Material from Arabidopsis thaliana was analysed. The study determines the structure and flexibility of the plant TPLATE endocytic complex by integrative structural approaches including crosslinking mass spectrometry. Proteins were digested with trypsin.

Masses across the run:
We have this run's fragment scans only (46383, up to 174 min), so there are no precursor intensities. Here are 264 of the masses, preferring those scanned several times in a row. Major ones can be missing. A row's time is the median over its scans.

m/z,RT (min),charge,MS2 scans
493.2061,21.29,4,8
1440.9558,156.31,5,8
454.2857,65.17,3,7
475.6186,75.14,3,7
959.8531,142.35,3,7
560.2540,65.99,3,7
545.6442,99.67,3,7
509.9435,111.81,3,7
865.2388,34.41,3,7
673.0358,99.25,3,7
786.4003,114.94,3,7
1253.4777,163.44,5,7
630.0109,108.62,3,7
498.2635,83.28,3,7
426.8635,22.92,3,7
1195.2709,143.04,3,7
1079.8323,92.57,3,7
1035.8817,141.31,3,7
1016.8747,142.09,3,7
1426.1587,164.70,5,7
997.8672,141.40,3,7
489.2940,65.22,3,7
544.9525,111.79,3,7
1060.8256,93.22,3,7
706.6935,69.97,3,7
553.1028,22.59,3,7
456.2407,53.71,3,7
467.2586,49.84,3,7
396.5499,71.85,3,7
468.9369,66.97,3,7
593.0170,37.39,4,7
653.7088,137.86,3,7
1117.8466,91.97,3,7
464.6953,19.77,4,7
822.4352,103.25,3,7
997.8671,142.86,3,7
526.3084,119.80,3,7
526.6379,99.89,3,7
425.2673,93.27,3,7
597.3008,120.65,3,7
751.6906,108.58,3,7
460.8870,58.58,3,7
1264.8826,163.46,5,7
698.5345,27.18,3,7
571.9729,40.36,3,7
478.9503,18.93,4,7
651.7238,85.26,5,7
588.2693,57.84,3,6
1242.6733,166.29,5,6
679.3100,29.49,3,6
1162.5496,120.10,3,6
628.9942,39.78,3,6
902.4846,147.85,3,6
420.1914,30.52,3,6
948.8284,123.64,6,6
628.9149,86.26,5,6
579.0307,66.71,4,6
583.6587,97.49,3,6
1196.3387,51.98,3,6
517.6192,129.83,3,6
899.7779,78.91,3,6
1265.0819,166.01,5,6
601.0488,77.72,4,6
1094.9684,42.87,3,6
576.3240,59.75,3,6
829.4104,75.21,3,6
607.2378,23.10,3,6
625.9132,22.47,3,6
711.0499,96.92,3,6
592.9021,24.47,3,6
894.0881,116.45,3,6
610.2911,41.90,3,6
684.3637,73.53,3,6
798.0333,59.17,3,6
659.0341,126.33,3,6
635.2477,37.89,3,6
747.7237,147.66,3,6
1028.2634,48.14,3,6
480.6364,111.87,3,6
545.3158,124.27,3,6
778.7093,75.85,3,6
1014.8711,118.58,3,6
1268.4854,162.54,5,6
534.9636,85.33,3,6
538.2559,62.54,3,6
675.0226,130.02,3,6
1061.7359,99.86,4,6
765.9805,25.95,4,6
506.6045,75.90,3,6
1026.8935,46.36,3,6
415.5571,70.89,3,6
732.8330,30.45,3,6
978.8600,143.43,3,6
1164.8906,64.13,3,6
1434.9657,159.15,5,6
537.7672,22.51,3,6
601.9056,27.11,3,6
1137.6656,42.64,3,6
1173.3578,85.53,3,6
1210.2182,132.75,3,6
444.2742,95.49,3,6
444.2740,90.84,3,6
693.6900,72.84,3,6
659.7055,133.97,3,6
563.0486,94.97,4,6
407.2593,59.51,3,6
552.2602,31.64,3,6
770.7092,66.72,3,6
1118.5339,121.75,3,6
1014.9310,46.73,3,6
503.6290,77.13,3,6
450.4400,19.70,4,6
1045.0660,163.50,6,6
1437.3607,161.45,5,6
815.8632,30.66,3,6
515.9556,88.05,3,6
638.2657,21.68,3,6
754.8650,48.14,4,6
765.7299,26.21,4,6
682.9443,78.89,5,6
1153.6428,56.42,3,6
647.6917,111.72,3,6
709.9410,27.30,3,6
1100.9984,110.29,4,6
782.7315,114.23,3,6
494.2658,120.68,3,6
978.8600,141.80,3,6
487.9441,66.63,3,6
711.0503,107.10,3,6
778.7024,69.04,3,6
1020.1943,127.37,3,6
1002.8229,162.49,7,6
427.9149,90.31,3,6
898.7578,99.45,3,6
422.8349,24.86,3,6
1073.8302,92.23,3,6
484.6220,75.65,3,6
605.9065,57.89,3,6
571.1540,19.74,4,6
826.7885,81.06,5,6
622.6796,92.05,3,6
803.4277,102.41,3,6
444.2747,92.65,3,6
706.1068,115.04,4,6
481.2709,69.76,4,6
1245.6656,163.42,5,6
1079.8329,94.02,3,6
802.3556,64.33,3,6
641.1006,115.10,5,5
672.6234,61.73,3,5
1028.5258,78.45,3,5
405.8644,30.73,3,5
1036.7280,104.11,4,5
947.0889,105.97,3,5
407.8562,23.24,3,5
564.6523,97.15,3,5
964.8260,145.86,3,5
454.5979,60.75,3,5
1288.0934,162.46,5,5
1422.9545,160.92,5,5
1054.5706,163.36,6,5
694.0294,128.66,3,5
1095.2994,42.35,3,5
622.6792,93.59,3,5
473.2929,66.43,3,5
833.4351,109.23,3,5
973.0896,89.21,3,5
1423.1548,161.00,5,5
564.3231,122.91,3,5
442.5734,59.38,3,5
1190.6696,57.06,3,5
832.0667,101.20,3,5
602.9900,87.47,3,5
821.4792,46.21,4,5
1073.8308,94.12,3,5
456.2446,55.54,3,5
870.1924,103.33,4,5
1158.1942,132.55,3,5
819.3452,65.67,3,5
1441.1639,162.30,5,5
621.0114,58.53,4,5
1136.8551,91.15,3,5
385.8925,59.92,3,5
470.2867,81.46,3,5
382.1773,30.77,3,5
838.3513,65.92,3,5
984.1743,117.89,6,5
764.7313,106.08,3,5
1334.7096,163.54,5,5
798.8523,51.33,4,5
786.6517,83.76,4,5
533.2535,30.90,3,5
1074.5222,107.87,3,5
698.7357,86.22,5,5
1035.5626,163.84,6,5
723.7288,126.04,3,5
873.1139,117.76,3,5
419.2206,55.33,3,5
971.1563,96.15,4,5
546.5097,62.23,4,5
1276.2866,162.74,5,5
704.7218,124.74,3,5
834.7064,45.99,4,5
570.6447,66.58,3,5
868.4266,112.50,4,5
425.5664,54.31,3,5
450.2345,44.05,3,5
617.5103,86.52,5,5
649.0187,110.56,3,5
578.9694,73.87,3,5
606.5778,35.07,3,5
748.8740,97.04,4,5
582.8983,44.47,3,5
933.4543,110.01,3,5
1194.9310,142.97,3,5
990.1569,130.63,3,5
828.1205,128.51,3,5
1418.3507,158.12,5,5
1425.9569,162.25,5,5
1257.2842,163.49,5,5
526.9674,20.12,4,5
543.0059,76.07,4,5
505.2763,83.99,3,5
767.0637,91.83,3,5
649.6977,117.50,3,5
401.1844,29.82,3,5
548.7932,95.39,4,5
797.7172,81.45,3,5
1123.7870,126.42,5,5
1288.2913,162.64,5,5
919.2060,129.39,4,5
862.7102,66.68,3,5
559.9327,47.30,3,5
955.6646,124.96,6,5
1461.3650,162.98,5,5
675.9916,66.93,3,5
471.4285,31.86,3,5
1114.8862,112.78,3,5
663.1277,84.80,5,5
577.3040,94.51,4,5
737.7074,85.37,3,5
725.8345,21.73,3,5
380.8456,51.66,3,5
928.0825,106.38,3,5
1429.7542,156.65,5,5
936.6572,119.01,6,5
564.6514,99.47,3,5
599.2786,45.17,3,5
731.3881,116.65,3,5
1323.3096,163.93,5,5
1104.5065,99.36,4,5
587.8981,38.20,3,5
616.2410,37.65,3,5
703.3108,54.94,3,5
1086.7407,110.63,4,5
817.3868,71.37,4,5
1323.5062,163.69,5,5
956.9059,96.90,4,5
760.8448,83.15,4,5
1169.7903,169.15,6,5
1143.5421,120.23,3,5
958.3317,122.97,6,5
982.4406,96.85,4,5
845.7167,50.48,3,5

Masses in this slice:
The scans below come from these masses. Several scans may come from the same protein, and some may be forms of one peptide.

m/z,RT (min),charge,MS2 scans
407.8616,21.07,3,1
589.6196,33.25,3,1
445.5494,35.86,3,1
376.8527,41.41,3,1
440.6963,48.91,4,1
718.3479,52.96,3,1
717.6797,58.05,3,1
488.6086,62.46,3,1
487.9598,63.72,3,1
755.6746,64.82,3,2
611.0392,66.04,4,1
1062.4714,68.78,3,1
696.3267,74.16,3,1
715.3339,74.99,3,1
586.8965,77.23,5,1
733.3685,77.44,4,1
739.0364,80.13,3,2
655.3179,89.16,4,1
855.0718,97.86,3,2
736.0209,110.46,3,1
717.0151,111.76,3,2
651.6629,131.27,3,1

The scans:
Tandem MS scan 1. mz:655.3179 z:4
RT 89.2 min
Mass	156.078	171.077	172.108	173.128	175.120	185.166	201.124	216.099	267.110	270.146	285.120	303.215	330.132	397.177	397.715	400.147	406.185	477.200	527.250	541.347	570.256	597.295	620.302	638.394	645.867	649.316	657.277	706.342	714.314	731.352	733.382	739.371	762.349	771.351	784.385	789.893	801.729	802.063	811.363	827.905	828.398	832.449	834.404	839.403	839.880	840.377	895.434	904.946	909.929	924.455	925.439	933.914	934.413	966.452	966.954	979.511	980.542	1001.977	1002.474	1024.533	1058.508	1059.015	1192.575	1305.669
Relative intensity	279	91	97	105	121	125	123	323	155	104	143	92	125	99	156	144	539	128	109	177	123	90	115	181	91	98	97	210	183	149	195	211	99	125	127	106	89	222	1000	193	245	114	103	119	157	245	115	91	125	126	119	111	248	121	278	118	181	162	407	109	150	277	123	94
Proposed peptides: {"TNSTVLANYIEDHHVLPGSGIDEH": "very high, 99%"}
What each peak is: 156.078 -> y(1) | 173.128 -> internal TV-CO | 201.124 -> internal TV | 216.099 -> b(2) | 267.110 -> y(2)-H2O | 285.120 -> y(2) | 397.177 -> y(8)-H2O^2 | 400.147 -> y(3) | 406.185 -> y(8)^2 | 527.250 -> internal PGSGID | 570.256 -> y(5) | 649.316 -> y(12)^2 | 657.277 -> y(6) | 714.314 -> y(7) | 762.349 -> y(14)-H2O^2 | 771.351 -> y(14)^2 | 784.385 -> b(8)-NH3 | 801.729 -> y(22)^3 | 802.063 -> y(22)^3 isotope | 811.363 -> y(8) | 827.905 -> y(15)^2 | 839.403 -> b(15)-NH3^2 | 924.455 -> y(9) | 966.452 -> y(17)^2 | 966.954 -> y(17)^2 isotope | 1001.977 -> y(18)^2 | 1058.508 -> y(19)^2 | 1059.015 -> y(19)^2 isotope

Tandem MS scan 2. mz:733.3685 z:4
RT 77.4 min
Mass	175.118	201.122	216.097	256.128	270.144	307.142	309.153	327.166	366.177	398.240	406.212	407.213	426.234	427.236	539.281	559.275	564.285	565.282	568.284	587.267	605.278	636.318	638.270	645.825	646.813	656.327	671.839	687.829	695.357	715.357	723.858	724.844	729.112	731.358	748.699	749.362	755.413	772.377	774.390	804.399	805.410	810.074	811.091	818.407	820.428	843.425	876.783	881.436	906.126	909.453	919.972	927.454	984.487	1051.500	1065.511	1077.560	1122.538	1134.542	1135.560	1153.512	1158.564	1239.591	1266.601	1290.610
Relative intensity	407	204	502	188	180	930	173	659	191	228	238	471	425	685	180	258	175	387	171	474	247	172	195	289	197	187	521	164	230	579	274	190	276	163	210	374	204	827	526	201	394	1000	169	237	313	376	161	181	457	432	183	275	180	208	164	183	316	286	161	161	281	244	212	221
Compared with scan 1, this peptide measures about 312.20 Da heavier. The peaks in common include scan 1's b(2). Moved by the same mass, divided by the ion's charge: scan 1's y(12)^2 to 805.410 (y(14)^2 here), y(14)^2 to 927.454 (y(16)^2 here), y(17)^2 to 1122.538 (y(19)^2 here).
Proposed peptides: {"TNSTVLANYIEDHHVLPGSGIDEHRR": "high, 90%"}
What each peak is: 175.118 -> y(1) | 216.097 -> b(2) | 398.240 -> internal VLAN | 656.327 -> y(17)^3 | 729.112 -> precursor-NH3^4 | 748.699 -> y(19)^3 | 772.377 -> y(20)^3 | 805.410 -> y(14)^2 | 810.074 -> y(21)^3 | 876.783 -> y(23)^3 | 927.454 -> y(16)^2 | 1065.511 -> y(18)^2 | 1077.560 -> b(10) | 1122.538 -> y(19)^2 | 1158.564 -> b(22)-H2O^2

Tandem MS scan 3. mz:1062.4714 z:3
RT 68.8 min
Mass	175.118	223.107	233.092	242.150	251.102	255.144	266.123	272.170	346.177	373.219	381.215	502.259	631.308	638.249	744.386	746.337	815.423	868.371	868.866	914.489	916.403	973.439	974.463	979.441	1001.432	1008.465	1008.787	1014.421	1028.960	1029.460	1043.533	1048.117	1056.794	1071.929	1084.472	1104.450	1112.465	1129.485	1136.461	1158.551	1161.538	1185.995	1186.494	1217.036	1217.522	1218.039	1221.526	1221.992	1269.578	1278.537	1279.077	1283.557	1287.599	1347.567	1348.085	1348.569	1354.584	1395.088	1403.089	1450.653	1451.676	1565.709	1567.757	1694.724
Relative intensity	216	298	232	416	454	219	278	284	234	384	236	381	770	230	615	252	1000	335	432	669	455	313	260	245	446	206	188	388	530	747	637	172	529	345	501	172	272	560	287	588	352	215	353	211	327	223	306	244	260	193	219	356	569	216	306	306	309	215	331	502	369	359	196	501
Proposed peptides: {"YSLQEDQHQPQHEDYEDEVAIEETPR": "very high, 99%"}
What each peak is: 175.118 -> y(1) | 223.107 -> a(2) | 233.092 -> b(2)-H2O | 242.150 -> internal LQ | 251.102 -> b(2) | 255.144 -> y(2)-NH3 | 266.123 -> internal QH | 272.170 -> y(2) | 346.177 -> b(3)-H2O | 373.219 -> y(3) | 502.259 -> y(4) | 631.308 -> y(5) | 744.386 -> y(6) | 746.337 -> b(12)^2 | 815.423 -> y(7) | 868.371 -> b(14)^2 | 868.866 -> b(14)^2 isotope | 914.489 -> y(8) | 916.403 -> y(15)^2 | 973.439 -> a(8) | 1001.432 -> b(8) | 1014.421 -> b(16)^2 | 1028.960 -> y(17)^2 | 1029.460 -> y(17)^2 isotope | 1043.533 -> y(9) | 1056.794 -> precursor-NH3^3 | 1071.929 -> b(17)^2 | 1084.472 -> y(18)-NH3^2 | 1112.465 -> b(9)-NH3 | 1129.485 -> b(9) | 1136.461 -> b(18)^2 | 1158.551 -> y(10) | 1161.538 -> y(19)^2 | 1185.995 -> b(19)^2 | 1186.494 -> b(19)^2 isotope | 1217.036 -> y(20)-NH3^2 | 1221.526 -> b(20)^2 | 1269.578 -> y(11)-H2O | 1287.599 -> y(11) | 1347.567 -> y(22)^2 | 1354.584 -> b(11) | 1403.089 -> y(23)-NH3^2 | 1450.653 -> y(12) | 1565.709 -> y(13) | 1694.724 -> y(14)

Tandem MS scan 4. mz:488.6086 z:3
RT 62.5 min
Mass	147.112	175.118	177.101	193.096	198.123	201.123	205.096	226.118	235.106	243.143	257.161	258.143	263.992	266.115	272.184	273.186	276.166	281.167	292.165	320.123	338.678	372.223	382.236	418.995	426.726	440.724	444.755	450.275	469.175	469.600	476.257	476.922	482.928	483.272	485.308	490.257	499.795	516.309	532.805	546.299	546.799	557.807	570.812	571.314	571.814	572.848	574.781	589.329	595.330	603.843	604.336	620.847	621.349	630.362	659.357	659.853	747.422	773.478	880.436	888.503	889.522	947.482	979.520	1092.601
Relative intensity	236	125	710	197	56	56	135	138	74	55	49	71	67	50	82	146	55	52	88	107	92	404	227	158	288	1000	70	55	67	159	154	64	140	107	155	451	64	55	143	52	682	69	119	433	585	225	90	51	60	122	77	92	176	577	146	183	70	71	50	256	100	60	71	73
Proposed peptides: {"GFDLRPH[Carbamidomethyl]VLPQK": "moderate, 70%", "another sequence or form": "very low, 30%"}
What each peak is: 147.112 -> y(1) | 177.101 -> a(2) | 198.123 -> internal PQ-CO | 205.096 -> b(2) | 226.118 -> internal PQ | 257.161 -> y(2)-H2O | 258.143 -> y(2)-NH3 | 320.123 -> b(3) | 372.223 -> y(3) | 382.236 -> y(9)^3 | 440.724 -> b(7)^2 | 469.600 -> y(11)^3 | 482.928 -> precursor-NH3^3 | 485.308 -> y(4) | 490.257 -> b(8)^2 | 516.309 -> y(8)^2 | 546.799 -> b(9)^2 | 572.848 -> y(9)^2 | 595.330 -> b(10)^2 | 621.349 -> y(10)-H2O^2 | 630.362 -> y(10)^2 | 659.357 -> b(11)^2 | 659.853 -> b(11)^2 isotope | 880.436 -> b(7) | 979.520 -> b(8) | 1092.601 -> b(9)

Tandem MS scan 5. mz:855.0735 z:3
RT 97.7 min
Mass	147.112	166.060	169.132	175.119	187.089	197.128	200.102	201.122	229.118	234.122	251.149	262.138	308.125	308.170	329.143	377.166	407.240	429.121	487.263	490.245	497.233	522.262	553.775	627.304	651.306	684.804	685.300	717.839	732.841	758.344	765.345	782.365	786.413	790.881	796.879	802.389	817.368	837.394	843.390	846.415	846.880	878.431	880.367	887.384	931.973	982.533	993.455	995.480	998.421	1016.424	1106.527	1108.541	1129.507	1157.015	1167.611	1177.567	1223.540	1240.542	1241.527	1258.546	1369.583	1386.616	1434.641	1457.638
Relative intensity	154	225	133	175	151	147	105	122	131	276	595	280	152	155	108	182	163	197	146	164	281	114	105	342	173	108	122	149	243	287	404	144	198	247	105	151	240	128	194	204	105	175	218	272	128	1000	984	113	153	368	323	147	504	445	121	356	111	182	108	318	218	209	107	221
Proposed peptides: {"IHGVDENIDLAQELEEMHLDDK": "very high, 99%"}
What each peak is: 147.112 -> y(1) | 200.102 -> internal AQ | 201.122 -> internal ID-CO | 229.118 -> internal ID | 251.149 -> b(2) | 262.138 -> y(2) | 308.170 -> b(3) | 329.143 -> internal AQE | 377.166 -> y(3) | 407.240 -> b(4) | 490.245 -> y(4) | 497.233 -> b(9)^2 | 522.262 -> b(5) | 553.775 -> b(10)^2 | 627.304 -> y(5) | 651.306 -> b(6) | 684.804 -> y(11)-H2O^2 | 685.300 -> y(11)-NH3^2 | 717.839 -> b(13)^2 | 758.344 -> y(6) | 765.345 -> b(7) | 817.368 -> y(21)^3 | 843.390 -> y(14)^2 | 878.431 -> b(8) | 887.384 -> y(7) | 993.455 -> b(9) | 998.421 -> y(8)-H2O | 1016.424 -> y(8) | 1106.527 -> b(10) | 1129.507 -> y(9) | 1157.015 -> y(20)^2 | 1177.567 -> b(11) | 1240.542 -> y(10)-H2O | 1241.527 -> y(10)-NH3 | 1258.546 -> y(10) | 1369.583 -> y(11)-NH3 | 1386.616 -> y(11) | 1457.638 -> y(12)

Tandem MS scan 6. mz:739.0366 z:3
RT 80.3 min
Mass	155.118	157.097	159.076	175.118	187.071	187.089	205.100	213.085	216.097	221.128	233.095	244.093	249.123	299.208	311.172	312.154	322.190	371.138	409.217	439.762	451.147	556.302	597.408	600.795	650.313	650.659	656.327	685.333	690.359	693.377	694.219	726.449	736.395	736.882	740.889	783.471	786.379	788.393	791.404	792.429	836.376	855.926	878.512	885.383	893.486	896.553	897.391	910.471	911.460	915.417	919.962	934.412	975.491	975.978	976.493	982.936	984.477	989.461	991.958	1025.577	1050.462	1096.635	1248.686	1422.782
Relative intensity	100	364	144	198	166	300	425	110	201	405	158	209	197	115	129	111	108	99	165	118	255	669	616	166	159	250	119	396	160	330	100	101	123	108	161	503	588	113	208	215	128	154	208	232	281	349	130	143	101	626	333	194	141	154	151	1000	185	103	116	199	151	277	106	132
Proposed peptides: {"TFQGAETTMQNLTVHPNIGR": "very high, 99%"}
What each peak is: 175.118 -> y(1) | 221.128 -> a(2) | 249.123 -> b(2) | 656.327 -> y(18)^3 | 690.359 -> y(12)^2 | 693.377 -> y(6) | 740.889 -> y(13)^2 | 791.404 -> y(14)^2 | 836.376 -> b(8) | 855.926 -> y(15)^2 | 893.486 -> y(8) | 911.460 -> y(17)-NH3^2 | 919.962 -> y(17)^2 | 975.491 -> y(18)-NH3^2 | 1248.686 -> y(11)

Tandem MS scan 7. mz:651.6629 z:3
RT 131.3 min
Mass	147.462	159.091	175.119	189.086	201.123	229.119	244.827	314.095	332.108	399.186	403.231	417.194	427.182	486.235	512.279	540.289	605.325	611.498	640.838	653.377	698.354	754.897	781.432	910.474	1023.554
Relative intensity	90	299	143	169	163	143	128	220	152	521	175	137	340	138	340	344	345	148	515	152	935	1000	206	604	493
Proposed peptides: {"ESDILDAWLEQLHLDR": "very high, 99%"}
What each peak is: 159.091 -> imm(W) | 175.119 -> y(1) | 189.086 -> a(2) | 201.123 -> internal DI-CO | 229.119 -> internal DI | 314.095 -> b(3)-H2O | 332.108 -> b(3) | 403.231 -> y(3) | 427.182 -> b(4)-H2O | 486.235 -> internal LDAW | 512.279 -> y(8)^2 | 540.289 -> y(4) | 605.325 -> y(9)^2 | 640.838 -> y(10)^2 | 653.377 -> y(5) | 698.354 -> y(11)^2 | 754.897 -> y(12)^2 | 781.432 -> y(6) | 910.474 -> y(7) | 1023.554 -> y(8)

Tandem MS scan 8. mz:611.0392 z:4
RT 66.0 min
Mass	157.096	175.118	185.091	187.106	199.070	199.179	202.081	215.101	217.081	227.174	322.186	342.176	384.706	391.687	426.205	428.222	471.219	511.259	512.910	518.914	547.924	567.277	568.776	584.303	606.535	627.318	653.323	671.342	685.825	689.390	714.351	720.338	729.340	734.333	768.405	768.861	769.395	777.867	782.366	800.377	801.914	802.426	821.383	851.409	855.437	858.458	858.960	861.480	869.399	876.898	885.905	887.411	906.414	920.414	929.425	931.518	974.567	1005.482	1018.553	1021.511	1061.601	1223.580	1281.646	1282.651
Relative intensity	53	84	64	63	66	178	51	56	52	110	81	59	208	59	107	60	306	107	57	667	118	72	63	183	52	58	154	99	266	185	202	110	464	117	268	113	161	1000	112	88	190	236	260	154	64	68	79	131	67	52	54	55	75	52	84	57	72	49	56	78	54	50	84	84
Proposed peptides: {"[Carbamidomethyl]-LGNELSESPSFSDGLHSSEHVR": "moderate, 65%", "another sequence or form": "very low, 35%"}
What each peak is: 157.096 -> internal SP-CO | 175.118 -> y(1) | 185.091 -> internal SP | 199.070 -> internal SE-H2O | 217.081 -> internal SE | 342.176 -> b(3) | 426.205 -> y(7)^2 | 471.219 -> b(4) | 511.259 -> y(9)^2 | 518.914 -> y(14)^3 | 547.924 -> y(15)^3 | 567.277 -> b(5)-NH3 | 568.776 -> y(10)^2 | 584.303 -> b(5) | 606.535 -> precursor-H2O^4 | 627.318 -> y(5) | 653.323 -> b(6)-H2O | 685.825 -> y(12)^2 | 714.351 -> y(6) | 720.338 -> y(13)-H2O^2 | 729.340 -> y(13)^2 | 768.861 -> y(14)-H2O^2 | 777.867 -> y(14)^2 | 782.366 -> b(7)-H2O | 800.377 -> b(7) | 821.383 -> y(15)^2 | 851.409 -> y(7) | 869.399 -> b(8)-H2O | 876.898 -> y(16)-H2O^2 | 885.905 -> y(16)^2 | 887.411 -> b(8) | 920.414 -> y(17)-H2O^2 | 929.425 -> y(17)^2 | 1021.511 -> y(9) | 1223.580 -> y(11)

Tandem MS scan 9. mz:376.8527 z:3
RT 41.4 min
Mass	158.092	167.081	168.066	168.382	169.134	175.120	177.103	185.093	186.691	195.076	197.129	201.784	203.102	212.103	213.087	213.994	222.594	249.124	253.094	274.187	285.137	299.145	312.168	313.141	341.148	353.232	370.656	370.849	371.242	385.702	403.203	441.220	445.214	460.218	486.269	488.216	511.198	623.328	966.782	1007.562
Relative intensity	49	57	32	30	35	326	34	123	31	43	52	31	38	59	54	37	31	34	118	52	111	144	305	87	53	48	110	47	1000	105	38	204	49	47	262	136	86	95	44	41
Proposed peptides: {"QTEFHDPVR": "very high, 99%"}
What each peak is: 158.092 -> y(1)-NH3 | 169.134 -> internal PV-CO | 175.120 -> y(1) | 197.129 -> internal PV | 212.103 -> b(2)-H2O | 213.087 -> b(2)-NH3 | 253.094 -> internal HD | 274.187 -> y(2) | 285.137 -> internal FH | 312.168 -> y(5)^2 | 313.141 -> b(5)-H2O^2 | 341.148 -> b(3)-H2O | 353.232 -> y(3)-H2O | 370.656 -> b(6)-H2O^2 | 370.849 -> precursor-H2O^3 | 371.242 -> y(3) | 385.702 -> y(6)^2 | 441.220 -> y(7)-H2O^2 | 486.269 -> y(4) | 488.216 -> b(4)-H2O | 623.328 -> y(5)

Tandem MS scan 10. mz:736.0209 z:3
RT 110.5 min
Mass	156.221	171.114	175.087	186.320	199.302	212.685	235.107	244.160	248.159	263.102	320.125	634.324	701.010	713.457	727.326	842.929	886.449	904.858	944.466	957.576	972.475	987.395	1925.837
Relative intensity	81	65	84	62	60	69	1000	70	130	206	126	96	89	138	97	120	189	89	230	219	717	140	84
Proposed peptides: {"DFGDSGFDVH[Carbamidomethyl]DPFPVLGVTK": "very low, 30%", "another sequence or form": "moderate, 70%"}
What each peak is: 171.114 -> internal LG | 235.107 -> a(2) | 248.159 -> y(2) | 263.102 -> b(2) | 320.125 -> b(3) | 713.457 -> y(7) | 842.929 -> y(15)^2 | 886.449 -> y(16)^2 | 957.576 -> y(9) | 972.475 -> y(18)^2

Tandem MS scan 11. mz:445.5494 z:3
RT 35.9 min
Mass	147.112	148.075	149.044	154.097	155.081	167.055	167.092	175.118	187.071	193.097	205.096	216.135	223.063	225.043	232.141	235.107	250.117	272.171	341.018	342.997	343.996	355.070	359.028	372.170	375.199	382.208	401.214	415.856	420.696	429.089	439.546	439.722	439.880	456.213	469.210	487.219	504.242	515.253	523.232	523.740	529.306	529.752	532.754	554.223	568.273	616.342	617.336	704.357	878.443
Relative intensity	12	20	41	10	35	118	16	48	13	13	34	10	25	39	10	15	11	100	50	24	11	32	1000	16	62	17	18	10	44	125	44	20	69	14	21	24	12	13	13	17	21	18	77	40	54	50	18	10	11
Proposed peptides: {"QAAGEDFSKEPR": "very high, 99%"}
What each peak is: 175.118 -> y(1) | 272.171 -> y(2) | 382.208 -> y(6)^2 | 401.214 -> y(3) | 439.546 -> precursor-H2O^3 | 439.722 -> y(7)^2 | 439.880 -> precursor-H2O^3 isotope | 504.242 -> y(8)^2 | 523.232 -> b(10)-H2O^2 | 529.306 -> y(4) | 532.754 -> y(9)^2 | 554.223 -> b(6)-H2O | 568.273 -> y(10)^2 | 616.342 -> y(5) | 878.443 -> y(7)

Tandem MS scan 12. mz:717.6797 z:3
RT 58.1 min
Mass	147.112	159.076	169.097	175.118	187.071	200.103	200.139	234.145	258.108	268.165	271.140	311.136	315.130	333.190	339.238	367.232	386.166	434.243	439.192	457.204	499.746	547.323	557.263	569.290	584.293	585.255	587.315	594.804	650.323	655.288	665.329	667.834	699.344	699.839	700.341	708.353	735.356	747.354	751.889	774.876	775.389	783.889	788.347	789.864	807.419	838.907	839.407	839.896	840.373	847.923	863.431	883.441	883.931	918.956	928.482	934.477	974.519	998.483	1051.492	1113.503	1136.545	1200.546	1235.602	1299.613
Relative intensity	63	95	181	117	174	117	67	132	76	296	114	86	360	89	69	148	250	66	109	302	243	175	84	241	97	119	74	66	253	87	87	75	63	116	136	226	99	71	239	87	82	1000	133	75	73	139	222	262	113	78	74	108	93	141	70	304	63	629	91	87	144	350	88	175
Proposed peptides: {"GEQAAQPAVVSDPLGM[Oxidation]HNASR": "very high, 99%"}
What each peak is: 159.076 -> a(2) | 169.097 -> internal PA | 175.118 -> y(1) | 187.071 -> b(2) | 200.103 -> internal QA | 258.108 -> internal EQ | 268.165 -> internal PAV | 271.140 -> internal QAA | 315.130 -> b(3) | 333.190 -> y(3) | 367.232 -> internal PAVV | 386.166 -> b(4) | 439.192 -> b(5)-H2O | 457.204 -> b(5) | 499.746 -> y(9)^2 | 557.263 -> y(10)^2 | 569.290 -> internal PAVVSD | 584.293 -> y(5) | 585.255 -> b(6) | 699.839 -> y(13)^2 | 700.341 -> y(13)^2 isotope | 735.356 -> y(14)^2 | 751.889 -> y(15)-CH4SO^2 | 774.876 -> y(15)-H2O^2 | 775.389 -> y(15)-NH3^2 | 783.889 -> y(15)^2 | 788.347 -> y(7) | 838.907 -> y(16)-H2O^2 | 839.407 -> y(16)-NH3^2 | 847.923 -> y(16)^2 | 883.441 -> y(17)^2 | 918.956 -> y(18)^2 | 934.477 -> b(10)-NH3 | 998.483 -> y(9) | 1113.503 -> y(10) | 1136.545 -> y(11)-CH4SO | 1200.546 -> y(11) | 1299.613 -> y(12)

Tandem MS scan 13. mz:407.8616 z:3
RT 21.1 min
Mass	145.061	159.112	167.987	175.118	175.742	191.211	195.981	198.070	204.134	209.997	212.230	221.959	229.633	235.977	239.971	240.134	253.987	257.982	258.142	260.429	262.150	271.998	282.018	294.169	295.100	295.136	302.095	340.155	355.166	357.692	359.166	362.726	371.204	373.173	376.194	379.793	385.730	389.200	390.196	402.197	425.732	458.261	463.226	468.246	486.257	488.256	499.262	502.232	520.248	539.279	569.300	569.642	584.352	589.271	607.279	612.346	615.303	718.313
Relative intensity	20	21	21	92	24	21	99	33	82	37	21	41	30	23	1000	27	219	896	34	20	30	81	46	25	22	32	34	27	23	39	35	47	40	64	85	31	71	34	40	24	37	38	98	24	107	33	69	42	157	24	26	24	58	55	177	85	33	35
Proposed peptides: {"KEDIESGSNSR": "very high, 99%"}
What each peak is: 175.118 -> y(1) | 240.134 -> b(2)-H2O | 258.142 -> b(2) | 262.150 -> y(2) | 295.136 -> y(6)-H2O^2 | 355.166 -> b(3)-H2O | 359.166 -> y(3)-NH3 | 373.173 -> b(3) | 376.194 -> y(3) | 458.261 -> a(4) | 463.226 -> y(4) | 468.246 -> b(4)-H2O | 486.257 -> b(4) | 502.232 -> y(5)-H2O | 520.248 -> y(5) | 589.271 -> y(6)-H2O | 607.279 -> y(6) | 615.303 -> b(5) | 718.313 -> y(7)-H2O

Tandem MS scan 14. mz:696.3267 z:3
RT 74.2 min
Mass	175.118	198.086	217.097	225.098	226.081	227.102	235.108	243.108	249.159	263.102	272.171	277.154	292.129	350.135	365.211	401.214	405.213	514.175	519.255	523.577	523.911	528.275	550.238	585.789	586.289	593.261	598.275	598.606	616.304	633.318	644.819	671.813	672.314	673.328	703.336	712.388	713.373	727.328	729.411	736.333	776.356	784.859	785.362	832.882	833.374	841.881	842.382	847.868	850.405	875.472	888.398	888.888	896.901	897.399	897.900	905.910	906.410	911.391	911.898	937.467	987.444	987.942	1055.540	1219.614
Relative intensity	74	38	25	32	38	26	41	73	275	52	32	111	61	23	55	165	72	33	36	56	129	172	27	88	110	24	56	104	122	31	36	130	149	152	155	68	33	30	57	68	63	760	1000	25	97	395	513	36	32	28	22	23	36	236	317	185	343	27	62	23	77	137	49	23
Proposed peptides: {"LYQNPEGDDYYPFGRPR": "very high, 99%"}
What each peak is: 175.118 -> y(1) | 227.102 -> internal PE | 243.108 -> internal QN | 249.159 -> a(2) | 272.171 -> y(2) | 277.154 -> b(2) | 292.129 -> internal YQ | 365.211 -> y(6)^2 | 405.213 -> b(3) | 514.175 -> internal PEGDD | 519.255 -> b(4) | 528.275 -> y(8)^2 | 585.789 -> y(9)^2 | 586.289 -> y(9)^2 isotope | 616.304 -> b(5) | 671.813 -> y(11)^2 | 672.314 -> y(11)^2 isotope | 712.388 -> y(6)-NH3 | 729.411 -> y(6) | 736.333 -> y(12)^2 | 784.859 -> y(13)^2 | 785.362 -> y(13)^2 isotope | 832.882 -> y(14)-H2O^2 | 833.374 -> y(14)-NH3^2 | 841.881 -> y(14)^2 | 842.382 -> y(14)^2 isotope | 896.901 -> y(15)-H2O^2 | 897.399 -> y(15)-NH3^2 | 897.900 -> y(15)-NH3^2 isotope | 905.910 -> y(15)^2 | 906.410 -> y(15)^2 isotope | 987.444 -> y(16)^2 | 987.942 -> y(16)^2 isotope | 1055.540 -> y(8)

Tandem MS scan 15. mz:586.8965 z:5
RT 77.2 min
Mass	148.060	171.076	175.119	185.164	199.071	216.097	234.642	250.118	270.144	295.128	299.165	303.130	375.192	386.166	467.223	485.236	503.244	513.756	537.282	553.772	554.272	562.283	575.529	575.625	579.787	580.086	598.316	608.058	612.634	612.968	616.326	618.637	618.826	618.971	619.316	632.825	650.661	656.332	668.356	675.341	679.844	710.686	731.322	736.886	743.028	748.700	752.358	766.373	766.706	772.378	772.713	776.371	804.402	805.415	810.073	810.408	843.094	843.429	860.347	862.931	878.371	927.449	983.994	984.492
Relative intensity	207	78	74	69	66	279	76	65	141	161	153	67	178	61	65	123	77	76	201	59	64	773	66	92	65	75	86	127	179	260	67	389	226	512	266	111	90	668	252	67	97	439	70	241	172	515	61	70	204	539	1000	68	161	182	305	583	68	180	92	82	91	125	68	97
The same neutral mass as scan 2, in a different charge state and at about the same time. The peaks in common include that scan's b(2), y(1), y(14)^2, y(16)^2, y(17)^3, y(19)^3, y(20)^3 and y(21)^3.
Proposed peptides: {"TNSTVLANYIEDHHVLPGSGIDEHRR": "very high, 99%"}
What each peak is: 175.119 -> y(1) | 199.071 -> b(2)-NH3 | 216.097 -> b(2) | 234.642 -> y(3)^2 | 299.165 -> y(4)^2 | 303.130 -> b(3) | 375.192 -> y(10)^3 | 386.166 -> b(4)-H2O | 485.236 -> b(5)-H2O | 503.244 -> b(5) | 513.756 -> y(9)^2 | 537.282 -> y(14)^3 | 553.772 -> y(10)-NH3^2 | 554.272 -> y(10)-NH3^2 isotope | 562.283 -> y(10)^2 | 575.625 -> y(15)^3 | 598.316 -> b(6)-H2O | 616.326 -> b(6) | 618.637 -> y(16)^3 | 618.826 -> y(11)^2 | 618.971 -> y(16)^3 isotope | 656.332 -> y(17)^3 | 668.356 -> y(12)^2 | 710.686 -> y(18)^3 | 736.886 -> y(13)^2 | 748.700 -> y(19)^3 | 772.378 -> y(20)^3 | 772.713 -> y(20)^3 isotope | 805.415 -> y(14)^2 | 810.073 -> y(21)^3 | 810.408 -> y(21)^3 isotope | 843.094 -> y(22)^3 | 843.429 -> y(22)^3 isotope | 862.931 -> y(15)^2 | 927.449 -> y(16)^2 | 983.994 -> y(17)^2 | 984.492 -> y(17)^2 isotope

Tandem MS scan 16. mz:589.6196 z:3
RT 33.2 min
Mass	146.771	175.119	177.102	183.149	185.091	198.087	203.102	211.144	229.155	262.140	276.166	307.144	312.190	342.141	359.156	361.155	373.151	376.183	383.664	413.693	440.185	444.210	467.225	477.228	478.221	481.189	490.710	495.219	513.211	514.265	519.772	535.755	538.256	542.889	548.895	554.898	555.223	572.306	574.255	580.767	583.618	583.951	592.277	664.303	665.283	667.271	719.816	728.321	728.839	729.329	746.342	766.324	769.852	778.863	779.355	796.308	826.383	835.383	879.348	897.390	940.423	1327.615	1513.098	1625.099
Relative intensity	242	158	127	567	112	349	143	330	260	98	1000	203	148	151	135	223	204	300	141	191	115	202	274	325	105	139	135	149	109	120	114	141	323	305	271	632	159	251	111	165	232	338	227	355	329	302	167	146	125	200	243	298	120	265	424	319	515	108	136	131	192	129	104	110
Proposed peptides: {"PLTQGGSSVNPHNSDTR": "very high, 99%"}
What each peak is: 175.119 -> y(1) | 183.149 -> a(2) | 211.144 -> b(2) | 276.166 -> y(2) | 312.190 -> b(3) | 413.693 -> y(7)^2 | 478.221 -> y(4) | 574.255 -> y(5)-H2O | 583.618 -> precursor-H2O^3 | 583.951 -> precursor-NH3^3 | 592.277 -> y(5) | 664.303 -> y(13)^2 | 719.816 -> y(14)-NH3^2 | 728.321 -> y(14)^2 | 729.329 -> y(6) | 746.342 -> b(15)^2 | 769.852 -> y(15)-H2O^2 | 778.863 -> y(15)^2 | 826.383 -> y(7) | 835.383 -> y(16)^2 | 940.423 -> y(8) | 1327.615 -> y(13)

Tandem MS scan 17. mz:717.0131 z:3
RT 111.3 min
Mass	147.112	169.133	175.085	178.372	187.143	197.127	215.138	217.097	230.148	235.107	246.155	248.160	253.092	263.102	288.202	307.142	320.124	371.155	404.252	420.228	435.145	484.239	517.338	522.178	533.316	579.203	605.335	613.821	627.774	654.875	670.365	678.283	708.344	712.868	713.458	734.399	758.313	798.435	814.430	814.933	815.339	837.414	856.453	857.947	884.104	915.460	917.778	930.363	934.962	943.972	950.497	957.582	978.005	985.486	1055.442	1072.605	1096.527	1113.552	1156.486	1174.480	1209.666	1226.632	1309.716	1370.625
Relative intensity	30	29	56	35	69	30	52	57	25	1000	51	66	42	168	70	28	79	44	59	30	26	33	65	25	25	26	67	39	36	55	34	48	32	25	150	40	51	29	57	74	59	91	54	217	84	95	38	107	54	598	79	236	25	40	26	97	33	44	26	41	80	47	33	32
Proposed peptides: {"DFGDSGFDVHDPFPVLGVTK": "very high, 99%"}
What each peak is: 147.112 -> y(1) | 169.133 -> internal PV-CO | 197.127 -> internal PV | 230.148 -> y(2)-H2O | 235.107 -> a(2) | 248.160 -> y(2) | 253.092 -> internal HD | 263.102 -> b(2) | 320.124 -> b(3) | 404.252 -> y(4) | 435.145 -> b(4) | 517.338 -> y(5) | 522.178 -> b(5) | 579.203 -> b(6) | 605.335 -> y(11)^2 | 654.875 -> y(12)^2 | 713.458 -> y(7) | 758.313 -> b(14)-H2O^2 | 814.430 -> y(15)^2 | 814.933 -> y(15)^2 isotope | 857.947 -> y(16)^2 | 915.460 -> y(17)^2 | 934.962 -> y(18)-H2O^2 | 943.972 -> y(18)^2 | 957.582 -> y(9) | 1072.605 -> y(10) | 1209.666 -> y(11)

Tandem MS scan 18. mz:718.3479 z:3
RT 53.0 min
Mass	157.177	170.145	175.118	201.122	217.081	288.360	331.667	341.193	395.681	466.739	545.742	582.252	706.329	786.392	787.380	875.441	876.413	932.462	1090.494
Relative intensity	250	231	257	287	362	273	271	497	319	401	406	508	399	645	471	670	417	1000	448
Proposed peptides: {"SEVEHPGPSTSIGGINYSH[Carbamidomethyl]K": "low, 40%", "another sequence or form": "low, 60%"}
What each peak is: 201.122 -> internal SI | 217.081 -> b(2) | 341.193 -> y(2) | 466.739 -> y(8)^2 | 545.742 -> b(11)-H2O^2 | 582.252 -> b(5) | 786.392 -> y(15)^2 | 875.441 -> y(7) | 932.462 -> y(8) | 1090.494 -> b(11)-H2O

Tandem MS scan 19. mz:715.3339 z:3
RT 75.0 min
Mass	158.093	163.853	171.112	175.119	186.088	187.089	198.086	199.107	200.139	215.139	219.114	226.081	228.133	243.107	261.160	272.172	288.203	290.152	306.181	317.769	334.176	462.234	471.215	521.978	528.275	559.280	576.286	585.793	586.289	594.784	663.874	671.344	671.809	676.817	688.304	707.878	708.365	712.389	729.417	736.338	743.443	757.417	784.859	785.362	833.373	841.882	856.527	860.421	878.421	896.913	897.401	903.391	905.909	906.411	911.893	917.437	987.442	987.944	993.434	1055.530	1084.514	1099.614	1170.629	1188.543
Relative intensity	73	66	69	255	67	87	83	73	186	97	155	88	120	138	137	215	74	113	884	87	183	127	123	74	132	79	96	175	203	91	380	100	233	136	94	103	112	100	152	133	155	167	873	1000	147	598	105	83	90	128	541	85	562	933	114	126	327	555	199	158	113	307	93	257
Relative to scan 14, this peptide measures about 57.02 Da heavier. Shared peaks include scan 14's y(8)^2, y(9)^2, y(11)^2, y(12)^2, y(13)^2, y(14)^2, y(15)^2 and y(16)^2. Moved by the same mass: scan 14's b(2) to 334.176, b(3) to 462.234.
Proposed peptides: {"[Carbamidomethyl]-LYQNPEGDDYYPFGRPR": "high, 90%"}
What each peak is: 158.093 -> y(1)-NH3 | 171.112 -> b(1) | 175.119 -> y(1) | 243.107 -> internal QN | 272.172 -> y(2) | 306.181 -> a(2) | 334.176 -> b(2) | 462.234 -> b(3) | 528.275 -> y(8)^2 | 585.793 -> y(9)^2 | 586.289 -> y(9)^2 isotope | 671.809 -> y(11)^2 | 712.389 -> y(6)-NH3 | 729.417 -> y(6) | 736.338 -> y(12)^2 | 784.859 -> y(13)^2 | 785.362 -> y(13)^2 isotope | 833.373 -> y(14)-NH3^2 | 841.882 -> y(14)^2 | 896.913 -> y(15)-H2O^2 | 897.401 -> y(15)-NH3^2 | 905.909 -> y(15)^2 | 906.411 -> y(15)^2 isotope | 987.442 -> y(16)^2 | 987.944 -> y(16)^2 isotope | 1055.530 -> y(8)

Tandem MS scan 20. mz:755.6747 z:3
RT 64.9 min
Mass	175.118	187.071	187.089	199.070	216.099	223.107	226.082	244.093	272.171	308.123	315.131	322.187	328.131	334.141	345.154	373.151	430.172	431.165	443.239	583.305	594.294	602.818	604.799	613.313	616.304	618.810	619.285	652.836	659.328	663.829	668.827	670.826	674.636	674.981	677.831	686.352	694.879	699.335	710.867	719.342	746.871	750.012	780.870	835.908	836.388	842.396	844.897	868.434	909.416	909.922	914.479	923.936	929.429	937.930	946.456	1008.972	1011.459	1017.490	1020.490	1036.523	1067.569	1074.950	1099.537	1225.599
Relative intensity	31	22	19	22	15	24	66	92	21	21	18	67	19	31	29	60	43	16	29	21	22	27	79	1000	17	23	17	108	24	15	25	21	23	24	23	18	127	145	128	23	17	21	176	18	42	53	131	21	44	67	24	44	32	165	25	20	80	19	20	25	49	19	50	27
Proposed peptides: {"ENFGEQYGDPGWGQSQGRPR": "very high, 99%"}
What each peak is: 175.118 -> y(1) | 187.071 -> internal GE | 216.099 -> a(2) | 226.082 -> b(2)-H2O | 244.093 -> b(2) | 272.171 -> y(2) | 315.131 -> internal GEQ | 334.141 -> internal FGE | 373.151 -> b(3)-H2O | 430.172 -> b(4)-H2O | 443.239 -> y(8)^2 | 604.799 -> y(11)-NH3^2 | 613.313 -> y(11)^2 | 670.826 -> y(12)^2 | 699.335 -> y(13)^2 | 780.870 -> y(14)^2 | 836.388 -> y(15)-NH3^2 | 844.897 -> y(15)^2 | 868.434 -> y(8)-NH3 | 909.416 -> y(16)^2 | 909.922 -> y(16)^2 isotope | 937.930 -> y(17)^2 | 1011.459 -> y(18)^2

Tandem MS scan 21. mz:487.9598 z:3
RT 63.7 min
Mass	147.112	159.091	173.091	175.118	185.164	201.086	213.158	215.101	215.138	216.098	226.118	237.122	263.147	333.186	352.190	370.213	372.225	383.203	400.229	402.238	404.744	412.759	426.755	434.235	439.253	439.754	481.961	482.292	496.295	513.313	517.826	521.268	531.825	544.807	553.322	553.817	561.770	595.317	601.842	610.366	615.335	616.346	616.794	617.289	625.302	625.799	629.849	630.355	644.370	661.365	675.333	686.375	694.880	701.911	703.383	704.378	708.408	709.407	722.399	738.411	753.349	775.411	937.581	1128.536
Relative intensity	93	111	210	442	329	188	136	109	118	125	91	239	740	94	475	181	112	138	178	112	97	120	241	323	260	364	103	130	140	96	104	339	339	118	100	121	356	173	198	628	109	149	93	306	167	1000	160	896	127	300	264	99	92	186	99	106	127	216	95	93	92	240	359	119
Proposed peptides: {"RRPDLTLPLPQR": "very high, 99%"}
What each peak is: 175.118 -> y(1) | 263.147 -> b(4)^2 | 370.213 -> b(6)^2 | 383.203 -> y(3)-NH3 | 400.229 -> y(3) | 426.755 -> b(7)^2 | 481.961 -> precursor-H2O^3 | 482.292 -> precursor-H2O^3 isotope | 513.313 -> y(4) | 531.825 -> b(9)^2 | 610.366 -> y(5) | 722.399 -> b(6)-NH3 | 937.581 -> y(8)

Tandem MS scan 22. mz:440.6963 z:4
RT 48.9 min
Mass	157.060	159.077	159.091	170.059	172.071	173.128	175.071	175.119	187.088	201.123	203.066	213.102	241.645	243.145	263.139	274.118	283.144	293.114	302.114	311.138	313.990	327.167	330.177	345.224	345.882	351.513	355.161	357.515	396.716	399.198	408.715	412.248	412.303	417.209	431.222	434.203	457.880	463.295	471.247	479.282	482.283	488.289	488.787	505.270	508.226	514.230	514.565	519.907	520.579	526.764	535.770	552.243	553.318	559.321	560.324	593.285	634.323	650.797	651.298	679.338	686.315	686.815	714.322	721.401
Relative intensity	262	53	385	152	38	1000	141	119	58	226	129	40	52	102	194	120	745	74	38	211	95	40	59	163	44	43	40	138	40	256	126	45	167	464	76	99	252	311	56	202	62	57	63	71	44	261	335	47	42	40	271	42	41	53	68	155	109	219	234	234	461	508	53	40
Proposed peptides: {"SDWADDERDTSHGLR": "very high, 99%"}
What each peak is: 159.091 -> imm(W) | 175.071 -> a(2) | 175.119 -> y(1) | 203.066 -> b(2) | 241.645 -> y(4)^2 | 345.224 -> y(3) | 357.515 -> y(9)^3 | 434.203 -> y(11)^3 | 457.880 -> y(12)^3 | 471.247 -> y(8)^2 | 482.283 -> y(4) | 519.907 -> y(13)^3 | 526.764 -> y(9)-H2O^2 | 535.770 -> y(9)^2 | 593.285 -> y(10)^2 | 650.797 -> y(11)^2 | 651.298 -> y(11)^2 isotope | 686.315 -> y(12)^2 | 686.815 -> y(12)^2 isotope

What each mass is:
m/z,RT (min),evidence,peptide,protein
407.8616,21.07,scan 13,KEDIESGSNSR,Uncharacterized protein (A0A178V8C7)
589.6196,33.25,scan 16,PLTQGGSSVNPHNSDTR,At5g12850
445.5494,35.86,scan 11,QAAGEDFSKEPR,Uncharacterized protein (A0A178V8C7)
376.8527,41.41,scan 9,QTEFHDPVR,Uncharacterized protein (A0A178V8C7)
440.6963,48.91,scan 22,SDWADDERDTSHGLR,Uncharacterized protein (A0A178V8C7)
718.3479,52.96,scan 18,SEVEHPGPSTSIGGINYSH[Carbamidomethyl]K (only a guess),"Uncharacterized protein (A0A178V8C7), if the peptide is right"
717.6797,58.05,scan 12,GEQAAQPAVVSDPLGM[Oxidation]HNASR,Uncharacterized protein (A0A178V8C7)
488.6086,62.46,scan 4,GFDLRPH[Carbamidomethyl]VLPQK (uncertain),"Uncharacterized protein (A0A178V8C7), if the peptide is right"
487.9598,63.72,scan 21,RRPDLTLPLPQR,MKK4
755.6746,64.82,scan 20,ENFGEQYGDPGWGQSQGRPR,Uncharacterized protein (A0A178V8C7)
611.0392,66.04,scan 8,[Carbamidomethyl]-LGNELSESPSFSDGLHSSEHVR (uncertain),"Uncharacterized protein (A0A178V8C7), if the peptide is right"
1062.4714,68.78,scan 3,YSLQEDQHQPQHEDYEDEVAIEETPR,hypothetical protein (A0A7G2FK04)
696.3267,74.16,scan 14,LYQNPEGDDYYPFGRPR,Uncharacterized protein (A0A178V8C7)
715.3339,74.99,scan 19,[Carbamidomethyl]-LYQNPEGDDYYPFGRPR,Uncharacterized protein (A0A178V8C7)
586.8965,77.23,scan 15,TNSTVLANYIEDHHVLPGSGIDEHRR,Uncharacterized protein (A0A178V8C7)
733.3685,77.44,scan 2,TNSTVLANYIEDHHVLPGSGIDEHRR,Uncharacterized protein (A0A178V8C7)
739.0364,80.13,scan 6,TFQGAETTMQNLTVHPNIGR,Uncharacterized protein (A0A178V8C7)
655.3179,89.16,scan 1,TNSTVLANYIEDHHVLPGSGIDEH,Uncharacterized protein (A0A178V8C7)
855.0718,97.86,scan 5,IHGVDENIDLAQELEEMHLDDK,Uncharacterized protein (A0A178V8C7)
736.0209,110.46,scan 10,DFGDSGFDVH[Carbamidomethyl]DPFPVLGVTK (only a guess),"Uncharacterized protein (A0A178V8C7), if the peptide is right"
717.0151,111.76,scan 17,DFGDSGFDVHDPFPVLGVTK,Uncharacterized protein (A0A178V8C7)
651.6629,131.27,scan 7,ESDILDAWLEQLHLDR,At5g12850

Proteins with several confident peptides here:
- Scans 1, 2, 5, 6, 9, 11, 12, 13, 14, 15, 17, 19, 20 and 22: 12 peptides of Uncharacterized protein (AXX17_At3g44550, A0A178V8C7). These scans cover residues 209-220, 282-296, 469-488, 496-504, 703-713, 777-796, 807-823, 868-893, 1005-1026 and 1080-1120 of its 2221 residues. Scans 4, 8, 10 and 18 may belong here too.
- Scans 7 and 16: 2 peptides of Zinc finger CCCH domain-containing protein 56 (At5g12850, Q9LXV4). These scans cover residues 674-706 of its 706 residues.